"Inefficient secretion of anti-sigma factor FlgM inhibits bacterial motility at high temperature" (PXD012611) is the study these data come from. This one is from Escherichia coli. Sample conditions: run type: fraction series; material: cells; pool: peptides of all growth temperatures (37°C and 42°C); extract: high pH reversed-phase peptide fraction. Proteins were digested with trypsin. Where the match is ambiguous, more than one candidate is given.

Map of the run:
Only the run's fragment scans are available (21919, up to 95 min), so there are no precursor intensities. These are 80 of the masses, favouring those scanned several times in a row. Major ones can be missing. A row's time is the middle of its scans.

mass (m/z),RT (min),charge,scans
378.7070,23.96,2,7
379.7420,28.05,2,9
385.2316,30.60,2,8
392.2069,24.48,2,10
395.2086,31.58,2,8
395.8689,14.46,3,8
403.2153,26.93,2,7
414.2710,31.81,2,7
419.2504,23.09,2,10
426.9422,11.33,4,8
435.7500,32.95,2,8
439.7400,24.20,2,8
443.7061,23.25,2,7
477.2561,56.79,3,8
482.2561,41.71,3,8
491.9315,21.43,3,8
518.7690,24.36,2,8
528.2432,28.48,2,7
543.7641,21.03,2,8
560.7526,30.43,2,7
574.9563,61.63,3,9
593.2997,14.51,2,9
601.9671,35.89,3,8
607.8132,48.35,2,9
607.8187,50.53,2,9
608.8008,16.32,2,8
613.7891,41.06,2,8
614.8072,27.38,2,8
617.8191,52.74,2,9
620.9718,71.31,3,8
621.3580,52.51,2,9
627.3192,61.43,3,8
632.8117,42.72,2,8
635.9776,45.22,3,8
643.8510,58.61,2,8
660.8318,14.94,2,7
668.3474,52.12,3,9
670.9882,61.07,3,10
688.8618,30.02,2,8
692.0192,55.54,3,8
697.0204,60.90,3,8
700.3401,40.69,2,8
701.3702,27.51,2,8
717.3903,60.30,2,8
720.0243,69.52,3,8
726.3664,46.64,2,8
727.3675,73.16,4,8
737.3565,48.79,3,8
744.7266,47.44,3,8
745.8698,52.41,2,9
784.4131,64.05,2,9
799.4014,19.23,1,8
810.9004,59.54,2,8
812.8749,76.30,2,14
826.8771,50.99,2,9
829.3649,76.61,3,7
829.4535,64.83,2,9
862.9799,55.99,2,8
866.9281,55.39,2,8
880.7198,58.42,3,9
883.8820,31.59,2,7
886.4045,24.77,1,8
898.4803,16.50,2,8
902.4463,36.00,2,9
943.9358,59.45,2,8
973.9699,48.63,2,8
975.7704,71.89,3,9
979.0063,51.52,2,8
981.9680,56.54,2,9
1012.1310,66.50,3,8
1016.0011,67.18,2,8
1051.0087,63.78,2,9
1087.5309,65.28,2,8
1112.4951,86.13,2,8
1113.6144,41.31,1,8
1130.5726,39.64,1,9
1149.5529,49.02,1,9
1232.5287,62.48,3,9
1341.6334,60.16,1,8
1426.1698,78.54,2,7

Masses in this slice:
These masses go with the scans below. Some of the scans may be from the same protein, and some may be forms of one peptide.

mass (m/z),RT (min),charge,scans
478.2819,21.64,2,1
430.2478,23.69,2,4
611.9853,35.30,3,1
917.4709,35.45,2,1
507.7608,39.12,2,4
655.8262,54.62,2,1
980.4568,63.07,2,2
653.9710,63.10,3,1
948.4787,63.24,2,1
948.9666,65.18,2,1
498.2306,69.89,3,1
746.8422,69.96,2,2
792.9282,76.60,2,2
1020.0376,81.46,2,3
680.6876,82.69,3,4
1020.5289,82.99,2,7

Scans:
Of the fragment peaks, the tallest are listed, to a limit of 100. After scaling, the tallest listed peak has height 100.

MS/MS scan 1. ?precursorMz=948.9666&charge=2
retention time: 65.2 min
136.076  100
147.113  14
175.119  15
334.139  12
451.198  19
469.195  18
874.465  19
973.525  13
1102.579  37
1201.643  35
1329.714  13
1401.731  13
Leading candidate: EFGYAQVEVVN[Deamidated]DSALVR (confidence 80%)
Fragment matches: 175.119: y1 +R, 874.465: y8, 973.525: y9 +V, 1102.579: y10 +E, 1201.643: y11 +V, 1329.714: y12 +Q, 334.139: b3 +EFG, 136.076: imm(Y)

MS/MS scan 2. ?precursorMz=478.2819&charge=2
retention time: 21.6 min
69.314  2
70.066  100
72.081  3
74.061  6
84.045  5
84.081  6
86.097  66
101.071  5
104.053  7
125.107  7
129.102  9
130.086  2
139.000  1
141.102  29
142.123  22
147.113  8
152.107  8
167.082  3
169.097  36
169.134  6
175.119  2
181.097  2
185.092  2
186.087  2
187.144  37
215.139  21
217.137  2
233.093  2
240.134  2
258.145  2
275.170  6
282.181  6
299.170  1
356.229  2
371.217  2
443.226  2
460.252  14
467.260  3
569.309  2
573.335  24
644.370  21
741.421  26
Leading candidate: LTPALGQQK (confidence 99%)
Fragment matches: 147.113: y1 +K, 275.170: y2 +Q, 460.252: y4 +GQ, 573.335: y5 +L, 644.370: y6 +A, 741.421: y7 +P, 371.217: y7++, 215.139: b2 +LT, 129.102: y1-H2O, 130.086: y1-NH3, 258.145: y2-NH3, 443.226: y4-NH3, 187.144: a2, 141.102: internal PA-CO, 169.097: internal PA, 186.087: internal GQ, 282.181: internal PAL, 299.170: internal LGQ, 467.260: internal PALGQ, 70.066: imm(P), 74.061: imm(T), 84.045: imm(Q-NH3), 84.081: imm(K-NH3), 86.097: imm(L/I), 101.071: imm(Q)

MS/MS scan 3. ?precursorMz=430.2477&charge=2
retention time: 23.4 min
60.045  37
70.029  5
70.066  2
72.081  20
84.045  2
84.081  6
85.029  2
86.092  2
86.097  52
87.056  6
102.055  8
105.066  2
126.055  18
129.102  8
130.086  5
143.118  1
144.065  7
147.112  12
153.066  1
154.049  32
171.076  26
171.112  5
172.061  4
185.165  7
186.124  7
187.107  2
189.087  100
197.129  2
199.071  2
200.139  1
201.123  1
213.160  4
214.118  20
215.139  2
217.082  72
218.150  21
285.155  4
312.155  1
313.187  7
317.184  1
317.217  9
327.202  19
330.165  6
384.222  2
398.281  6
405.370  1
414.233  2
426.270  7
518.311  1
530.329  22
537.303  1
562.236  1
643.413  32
Leading candidate: SELVNVAK (confidence 99%)
Fragment matches: 147.112: y1 +K, 218.150: y2 +A, 317.217: y3 +V, 530.329: y5 +VN, 643.413: y6 +L, 217.082: b2 +SE, 330.165: b3 +L, 129.102: y1-H2O, 130.086: y1-NH3, 200.139: y2-H2O, 201.123: y2-NH3, 414.233: y4-NH3, 199.071: b2-H2O, 312.155: b3-H2O, 60.045: a1, 189.087: a2, 143.118: internal VA-CO, 171.112: internal VA, 185.165: internal LV-CO, 186.124: internal VN-CO, 213.160: internal LV, 214.118: internal VN, 285.155: internal NVA, 313.187: internal VNV, 327.202: internal LVN, 384.222: internal VNVA, 426.270: internal LVNV, 72.081: imm(V), 84.045: imm(E-H2O), 84.081: imm(K-NH3), 86.097: imm(L/I), 87.056: imm(N), 102.055: imm(E)

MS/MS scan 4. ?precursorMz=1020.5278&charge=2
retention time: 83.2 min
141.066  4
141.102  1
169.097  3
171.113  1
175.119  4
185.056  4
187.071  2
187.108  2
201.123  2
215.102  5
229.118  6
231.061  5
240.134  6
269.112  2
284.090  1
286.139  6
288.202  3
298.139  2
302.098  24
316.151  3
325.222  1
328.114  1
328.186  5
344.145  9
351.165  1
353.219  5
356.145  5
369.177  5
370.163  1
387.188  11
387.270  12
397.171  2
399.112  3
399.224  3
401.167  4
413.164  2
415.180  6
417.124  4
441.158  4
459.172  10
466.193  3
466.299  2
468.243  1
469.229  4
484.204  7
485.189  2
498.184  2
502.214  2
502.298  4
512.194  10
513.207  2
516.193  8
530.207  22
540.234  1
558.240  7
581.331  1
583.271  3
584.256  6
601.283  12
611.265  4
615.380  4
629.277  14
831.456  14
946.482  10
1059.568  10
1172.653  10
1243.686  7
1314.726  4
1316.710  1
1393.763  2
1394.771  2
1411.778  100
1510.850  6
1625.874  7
Leading candidate: AN[Deamidated]DIDVPAALIDSEIDVLR (confidence 98%)
Fragment matches: 175.119: y1 +R, 288.202: y2 +L, 387.270: y3 +V, 502.298: y4 +D, 615.380: y5 +I, 831.456: y7 +SE, 946.482: y8 +D, 1059.568: y9 +I, 1172.653: y10 +L, 1243.686: y11 +A, 1314.726: y12 +A, 1411.778: y13 +P, 1510.850: y14 +V, 1625.874: y15 +D, 187.071: b2 +AN[Deamidated], 302.098: b3 +D, 415.180: b4 +I, 530.207: b5 +D, 629.277: b6 +V, 1393.763: y13-H2O, 284.090: b3-H2O, 397.171: b4-H2O, 512.194: b5-H2O, 611.265: b6-H2O, 387.188: a4, 502.214: a5, 601.283: a6, 141.102: internal PA-CO, 169.097: internal PA, 187.108: internal DV-CO, 201.123: internal DI-CO, 215.102: internal DV, 229.118: internal DI, 231.061: internal N[Deamidated]D, 240.134: internal PAA, 298.139: internal IDS-H2O, 316.151: internal IDS, 328.186: internal IDV, 344.145: internal N[Deamidated]DI, 353.219: internal PAAL, 459.172: internal N[Deamidated]DID, 466.299: internal PAALI, 581.331: internal PAALID, 1394.771: y13-H2O 13C

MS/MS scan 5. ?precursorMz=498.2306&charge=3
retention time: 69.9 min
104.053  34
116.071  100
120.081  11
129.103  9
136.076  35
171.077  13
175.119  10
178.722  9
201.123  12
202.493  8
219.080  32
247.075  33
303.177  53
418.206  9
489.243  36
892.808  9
Leading candidate: DMLEGVMDIADQR (confidence 90%)
Fragment matches: 175.119: y1 +R, 303.177: y2 +Q, 418.206: y3 +D, 489.243: y4 +A, 247.075: b2 +DM, 219.080: a2, 104.053: imm(M)

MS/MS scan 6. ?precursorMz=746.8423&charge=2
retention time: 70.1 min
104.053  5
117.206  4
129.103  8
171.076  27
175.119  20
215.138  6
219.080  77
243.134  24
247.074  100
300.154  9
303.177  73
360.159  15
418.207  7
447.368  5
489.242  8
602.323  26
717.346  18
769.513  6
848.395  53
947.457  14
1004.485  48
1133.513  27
The same neutral mass as scan 5, in a different charge state and at about the same time. The peaks in common include scan 5's b2, y1, y2, y3 and y4.
Leading candidate: DMLEGVMDIADQR (confidence 99%)
Fragment matches: 175.119: y1 +R, 303.177: y2 +Q, 418.207: y3 +D, 489.242: y4 +A, 602.323: y5 +I, 717.346: y6 +D, 848.395: y7 +M, 947.457: y8 +V, 1004.485: y9 +G, 1133.513: y10 +E, 247.074: b2 +DM, 360.159: b3 +L, 219.080: a2, 215.138: internal LE-CO, 243.134: internal LE, 300.154: internal LEG, 104.053: imm(M)

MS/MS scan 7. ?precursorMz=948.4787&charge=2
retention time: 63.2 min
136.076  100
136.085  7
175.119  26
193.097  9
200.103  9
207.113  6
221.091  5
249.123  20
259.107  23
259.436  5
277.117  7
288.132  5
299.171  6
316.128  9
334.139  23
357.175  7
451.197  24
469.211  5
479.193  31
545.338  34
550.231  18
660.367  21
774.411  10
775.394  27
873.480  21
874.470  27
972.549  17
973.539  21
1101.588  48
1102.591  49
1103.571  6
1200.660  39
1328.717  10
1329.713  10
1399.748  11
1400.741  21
Leading candidate: EFGYAQVEVVNDSALVR (confidence 99%)
Fragment matches: 175.119: y1 +R, 545.338: y5, 660.367: y6 +D, 774.411: y7 +N, 873.480: y8 +V, 972.549: y9 +V, 1101.588: y10 +E, 1200.660: y11 +V, 1328.717: y12 +Q, 1399.748: y13 +A, 277.117: b2 +EF, 334.139: b3 +G, 259.107: b2-H2O, 316.128: b3-H2O, 479.193: b4-H2O, 550.231: b5-H2O, 249.123: a2, 193.097: internal GY-CO, 200.103: internal AQ, 221.091: internal GY, 299.171: internal AQV, 357.175: internal QVE, 136.076: imm(Y), 1102.591: y10 13C, 1329.713: y12 13C

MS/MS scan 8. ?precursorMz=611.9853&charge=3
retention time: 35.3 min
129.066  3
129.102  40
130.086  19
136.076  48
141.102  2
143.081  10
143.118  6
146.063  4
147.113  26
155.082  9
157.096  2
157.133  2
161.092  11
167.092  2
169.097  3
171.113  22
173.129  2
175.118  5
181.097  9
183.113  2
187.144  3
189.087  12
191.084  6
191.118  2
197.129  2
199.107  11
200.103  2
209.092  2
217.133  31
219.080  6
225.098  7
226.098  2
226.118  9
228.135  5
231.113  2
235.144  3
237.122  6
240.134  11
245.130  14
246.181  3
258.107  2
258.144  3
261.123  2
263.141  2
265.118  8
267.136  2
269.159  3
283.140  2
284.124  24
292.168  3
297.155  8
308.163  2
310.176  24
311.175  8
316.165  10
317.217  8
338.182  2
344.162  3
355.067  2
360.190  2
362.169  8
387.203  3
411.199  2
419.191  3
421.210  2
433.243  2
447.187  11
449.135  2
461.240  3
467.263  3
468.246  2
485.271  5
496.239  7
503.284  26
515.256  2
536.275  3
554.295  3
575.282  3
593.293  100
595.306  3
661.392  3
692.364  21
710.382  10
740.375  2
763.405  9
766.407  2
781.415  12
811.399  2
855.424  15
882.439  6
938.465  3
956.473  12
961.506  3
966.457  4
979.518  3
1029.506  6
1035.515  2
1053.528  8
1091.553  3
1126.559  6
Leading candidate: EKINPAGAPTYVPGEYK (confidence 99%)
Fragment matches: 147.113: y1 +K, 310.176: y2 +Y, 496.239: y4 +GE, 593.293: y5 +P, 692.364: y6 +V, 855.424: y7 +Y, 956.473: y8 +T, 1053.528: y9 +P, 258.144: b2 +EK, 485.271: b4 +IN, 710.382: b7 +PAG, 781.415: b8 +A, 979.518: b10 +PT, 129.102: y1-H2O, 130.086: y1-NH3, 292.168: y2-H2O, 421.210: y3-H2O, 575.282: y5-H2O, 938.465: y8-H2O, 1035.515: y9-H2O, 240.134: b2-H2O, 467.263: b4-H2O, 468.246: b4-NH3, 763.405: b8-H2O, 961.506: b10-H2O, 129.066: internal AG, 141.102: internal PA-CO, 155.082: internal PG, 169.097: internal PA, 171.113: internal PT-CO, 181.097: internal PT-H2O, 197.129: internal VP, 199.107: internal PT, 200.103: internal AGA, 226.118: internal PAG, 228.135: internal IN, 235.144: internal YV-CO, 237.122: internal TY-CO, 263.141: internal YV, 265.118: internal TY, 283.140: internal NPA, 284.124: internal PGE, 297.155: internal PAGA, 344.162: internal PTY-H2O, 360.190: internal YVP, 362.169: internal PTY, 447.187: internal PGEY, 461.240: internal PTYV, 136.076: imm(Y)

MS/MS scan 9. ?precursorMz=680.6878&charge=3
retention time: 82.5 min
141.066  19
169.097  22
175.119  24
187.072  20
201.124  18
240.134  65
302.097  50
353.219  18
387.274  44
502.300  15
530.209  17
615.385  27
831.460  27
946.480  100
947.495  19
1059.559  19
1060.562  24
The same neutral mass as scan 4, at another charge. The peaks in common include that scan's b5, y1, y3, y4, y5, y7, y8 and y9.
Leading candidate: AN[Deamidated]DIDVPAALIDSEIDVLR (confidence 95%)
Fragment matches: 175.119: y1 +R, 387.274: y3 +VL, 502.300: y4 +D, 615.385: y5 +I, 831.460: y7 +SE, 946.480: y8 +D, 1059.559: y9 +I, 187.072: b2 +AN[Deamidated], 302.097: b3 +D, 530.209: b5 +ID, 169.097: internal PA, 240.134: internal PAA, 353.219: internal PAAL, 1060.562: y9 13C

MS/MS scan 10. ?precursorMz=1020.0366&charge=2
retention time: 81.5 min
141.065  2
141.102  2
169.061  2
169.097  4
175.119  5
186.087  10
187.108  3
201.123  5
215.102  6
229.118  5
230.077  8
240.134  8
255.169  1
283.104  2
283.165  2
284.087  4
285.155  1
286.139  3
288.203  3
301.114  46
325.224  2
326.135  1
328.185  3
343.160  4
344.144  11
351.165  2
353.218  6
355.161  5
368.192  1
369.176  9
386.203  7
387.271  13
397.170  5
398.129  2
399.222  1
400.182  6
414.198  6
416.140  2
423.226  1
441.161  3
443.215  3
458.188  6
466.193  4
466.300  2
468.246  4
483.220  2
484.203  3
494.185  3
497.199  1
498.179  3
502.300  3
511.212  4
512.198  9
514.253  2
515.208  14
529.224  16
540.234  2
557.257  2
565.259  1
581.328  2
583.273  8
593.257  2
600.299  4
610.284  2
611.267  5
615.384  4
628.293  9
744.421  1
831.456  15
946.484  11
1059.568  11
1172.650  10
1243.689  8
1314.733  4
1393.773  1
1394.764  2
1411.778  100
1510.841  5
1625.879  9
Against scan 4, the neutral mass is about 0.98 Da lighter. Shared peaks include scan 4's y8, y9, y10, y11, y12, y13, y14 and y15. Shifted by that mass: scan 4's b2 to 186.087, b3 to 301.114, b4 to 414.198, b5 to 529.224, b6 to 628.293.
Leading candidate: ANDIDVPAALIDSEIDVLR (confidence 98%)
Fragment matches: 175.119: y1 +R, 288.203: y2 +L, 387.271: y3 +V, 502.300: y4 +D, 615.384: y5 +I, 744.421: y6 +E, 831.456: y7 +S, 946.484: y8 +D, 1059.568: y9 +I, 1172.650: y10 +L, 1243.689: y11 +A, 1314.733: y12 +A, 1411.778: y13 +P, 1510.841: y14 +V, 1625.879: y15 +D, 186.087: b2 +AN, 301.114: b3 +D, 414.198: b4 +I, 529.224: b5 +D, 628.293: b6 +V, 1393.773: y13-H2O, 1394.764: y13-NH3, 169.061: b2-NH3, 283.104: b3-H2O, 284.087: b3-NH3, 397.170: b4-NH3, 511.212: b5-H2O, 512.198: b5-NH3, 610.284: b6-H2O, 611.267: b6-NH3, 386.203: a4, 600.299: a6, 141.102: internal PA-CO, 169.097: internal PA, 187.108: internal DV-CO, 201.123: internal DI-CO, 215.102: internal DV, 229.118: internal DI, 230.077: internal ND, 240.134: internal PAA, 328.185: internal IDV, 343.160: internal NDI, 344.144: internal DID, 353.218: internal PAAL, 443.215: internal DIDV, 458.188: internal NDID, 466.300: internal PAALI, 581.328: internal PAALID

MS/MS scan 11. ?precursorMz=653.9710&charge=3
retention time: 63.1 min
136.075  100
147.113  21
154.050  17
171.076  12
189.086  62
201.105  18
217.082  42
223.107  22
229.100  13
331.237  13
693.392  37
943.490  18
Leading candidate: SEPMLNDTESYFNTAIK (confidence 90%)
Fragment matches: 147.113: y1 +K, 331.237: y3 +AI, 693.392: y6 +FNT, 943.490: y8 +SY, 217.082: b2 +SE, 189.086: a2, 201.105: internal PM-CO, 229.100: internal PM, 136.075: imm(Y)

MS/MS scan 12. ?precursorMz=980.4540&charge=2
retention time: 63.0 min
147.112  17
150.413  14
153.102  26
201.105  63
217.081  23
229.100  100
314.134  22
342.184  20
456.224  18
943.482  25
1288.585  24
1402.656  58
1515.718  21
Same neutral mass as scan 11, in a different charge state and at about the same time. Recurring here: that scan's b2, y1 and y8.
Leading candidate: SEPMLNDTESYFNTAIK (confidence 90%)
Fragment matches: 147.112: y1 +K, 943.482: y8, 1288.585: y11 +DTE, 1402.656: y12 +N, 1515.718: y13 +L, 217.081: b2 +SE, 314.134: b3 +P, 201.105: internal PM-CO, 229.100: internal PM, 342.184: internal PML, 456.224: internal PMLN

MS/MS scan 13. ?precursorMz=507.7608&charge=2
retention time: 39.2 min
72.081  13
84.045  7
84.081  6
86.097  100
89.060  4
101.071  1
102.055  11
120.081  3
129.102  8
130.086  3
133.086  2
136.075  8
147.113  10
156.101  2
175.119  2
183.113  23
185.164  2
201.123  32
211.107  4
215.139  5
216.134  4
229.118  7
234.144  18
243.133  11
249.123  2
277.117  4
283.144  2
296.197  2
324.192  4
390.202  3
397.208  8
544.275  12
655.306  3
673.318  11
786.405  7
Leading candidate: EVIEFYSK (confidence 99%)
Fragment matches: 147.113: y1 +K, 234.144: y2 +S, 397.208: y3 +Y, 544.275: y4 +F, 673.318: y5 +E, 786.405: y6 +I, 229.118: b2 +EV, 129.102: y1-H2O, 130.086: y1-NH3, 216.134: y2-H2O, 655.306: y5-H2O, 211.107: b2-H2O, 324.192: b3-H2O, 102.055: a1, 201.123: a2, 215.139: internal IE-CO, 243.133: internal IE, 249.123: internal EF-CO, 277.117: internal EF, 390.202: internal IEF, 72.081: imm(V), 84.045: imm(E-H2O), 84.081: imm(K-NH3), 86.097: imm(L/I), 120.081: imm(F), 136.075: imm(Y)

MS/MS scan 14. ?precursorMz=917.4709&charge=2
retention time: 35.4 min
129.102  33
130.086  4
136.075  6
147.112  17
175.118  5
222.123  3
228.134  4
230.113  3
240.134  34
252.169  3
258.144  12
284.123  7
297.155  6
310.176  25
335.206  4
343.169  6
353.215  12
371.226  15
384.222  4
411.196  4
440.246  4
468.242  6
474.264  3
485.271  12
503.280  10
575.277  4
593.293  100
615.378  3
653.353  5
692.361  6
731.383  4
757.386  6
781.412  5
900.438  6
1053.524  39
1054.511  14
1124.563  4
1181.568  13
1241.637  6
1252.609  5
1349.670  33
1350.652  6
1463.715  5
Same neutral mass as scan 8, at another charge and at about the same time. Recurring here: that scan's b2, b4, b8, y1, y2, y5, y6 and y9.
Leading candidate: EKINPAGAPTYVPGEYK (confidence 99%)
Fragment matches: 147.112: y1 +K, 310.176: y2 +Y, 593.293: y5 +PGE, 692.361: y6 +V, 1053.524: y9 +PTY, 1124.563: y10 +A, 1181.568: y11 +G, 1252.609: y12 +A, 1349.670: y13 +P, 1463.715: y14 +N, 258.144: b2 +EK, 371.226: b3 +I, 485.271: b4 +N, 653.353: b6 +PA, 781.412: b8 +GA, 1241.637: b12, 129.102: y1-H2O, 130.086: y1-NH3, 575.277: y5-H2O, 240.134: b2-H2O, 353.215: b3-H2O, 468.242: b4-NH3, 228.134: internal IN, 284.123: internal PGE, 297.155: internal PAGA, 136.075: imm(Y)

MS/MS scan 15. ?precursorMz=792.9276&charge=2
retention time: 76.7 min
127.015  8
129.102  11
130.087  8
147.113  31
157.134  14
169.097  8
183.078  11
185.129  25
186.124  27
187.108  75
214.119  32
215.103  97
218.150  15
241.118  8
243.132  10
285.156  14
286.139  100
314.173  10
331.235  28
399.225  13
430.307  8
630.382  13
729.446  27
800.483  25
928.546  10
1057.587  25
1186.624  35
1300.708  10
Leading candidate: N[Deamidated]VALEEQAVEAVLAK (confidence 95%)
Fragment matches: 147.113: y1 +K, 218.150: y2 +A, 331.235: y3 +L, 430.307: y4 +V, 630.382: y6 +EA, 729.446: y7 +V, 800.483: y8 +A, 928.546: y9 +Q, 1057.587: y10 +E, 1186.624: y11 +E, 215.103: b2 +N[Deamidated]V, 286.139: b3 +A, 399.225: b4 +L, 129.102: y1-H2O, 130.087: y1-NH3, 187.108: a2, 157.134: internal AL-CO, 185.129: internal AL, 243.132: internal LE, 314.173: internal ALE

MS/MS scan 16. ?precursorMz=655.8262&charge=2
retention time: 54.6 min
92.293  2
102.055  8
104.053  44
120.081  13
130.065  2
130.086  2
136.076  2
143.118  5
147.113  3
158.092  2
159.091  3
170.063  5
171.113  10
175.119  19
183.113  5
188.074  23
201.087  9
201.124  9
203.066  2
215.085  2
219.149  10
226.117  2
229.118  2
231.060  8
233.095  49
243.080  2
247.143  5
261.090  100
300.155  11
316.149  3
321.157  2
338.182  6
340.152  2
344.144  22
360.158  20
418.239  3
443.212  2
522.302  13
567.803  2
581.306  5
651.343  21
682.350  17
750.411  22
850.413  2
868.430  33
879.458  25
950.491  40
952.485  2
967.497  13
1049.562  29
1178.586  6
Leading candidate: MEVAEVEALYR via the M+1 peak (confidence 99%)
Fragment matches: 175.119: y1 +R, 338.182: y2 +Y, 522.302: y4 +AL, 651.343: y5 +E, 750.411: y6 +V, 879.458: y7 +E, 950.491: y8 +A, 1049.562: y9 +V, 261.090: b2 +ME, 360.158: b3 +V, 158.092: y1-NH3, 321.157: y2-NH3, 243.080: b2-H2O, 233.095: a2, 143.118: internal VA-CO, 171.113: internal VA, 201.087: internal AE, 201.124: internal EV-CO, 229.118: internal EV, 300.155: internal EVA, 102.055: imm(E), 104.053: imm(M), 136.076: imm(Y)

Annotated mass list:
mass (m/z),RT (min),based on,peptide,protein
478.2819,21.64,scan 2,LTPALGQQK,malM
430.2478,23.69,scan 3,SELVNVAK,tig
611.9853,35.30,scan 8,EKINPAGAPTYVPGEYK,tig
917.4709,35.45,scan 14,EKINPAGAPTYVPGEYK,tig
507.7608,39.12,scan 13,EVIEFYSK,tig
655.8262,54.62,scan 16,MEVAEVEALYR via the M+1 peak,ppsR
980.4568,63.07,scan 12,SEPMLNDTESYFNTAIK,malM
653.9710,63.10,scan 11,SEPMLNDTESYFNTAIK,malM
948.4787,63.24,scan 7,EFGYAQVEVVNDSALVR,guaA
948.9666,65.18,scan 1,EFGYAQVEVVN[Deamidated]DSALVR (uncertain),"guaA, if the peptide is right"
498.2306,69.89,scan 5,DMLEGVMDIADQR,corC
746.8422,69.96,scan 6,DMLEGVMDIADQR,corC
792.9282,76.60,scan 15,N[Deamidated]VALEEQAVEAVLAK,tig
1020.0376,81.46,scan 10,ANDIDVPAALIDSEIDVLR,tig
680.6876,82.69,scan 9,AN[Deamidated]DIDVPAALIDSEIDVLR,tig
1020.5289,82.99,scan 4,AN[Deamidated]DIDVPAALIDSEIDVLR,tig

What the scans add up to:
- Scans 2, 11 and 12: 2 peptides of Maltose operon periplasmic protein (malM, P03841). These scans cover residues 148-156 and 252-268 of its 306 residues.
- Scans 3, 4, 8, 9, 10, 13, 14 and 15: 5 peptides of Trigger factor (tig, P0A851). These scans cover residues 30-37, 82-98, 297-315, 383-390 and 400-414 of its 432 residues.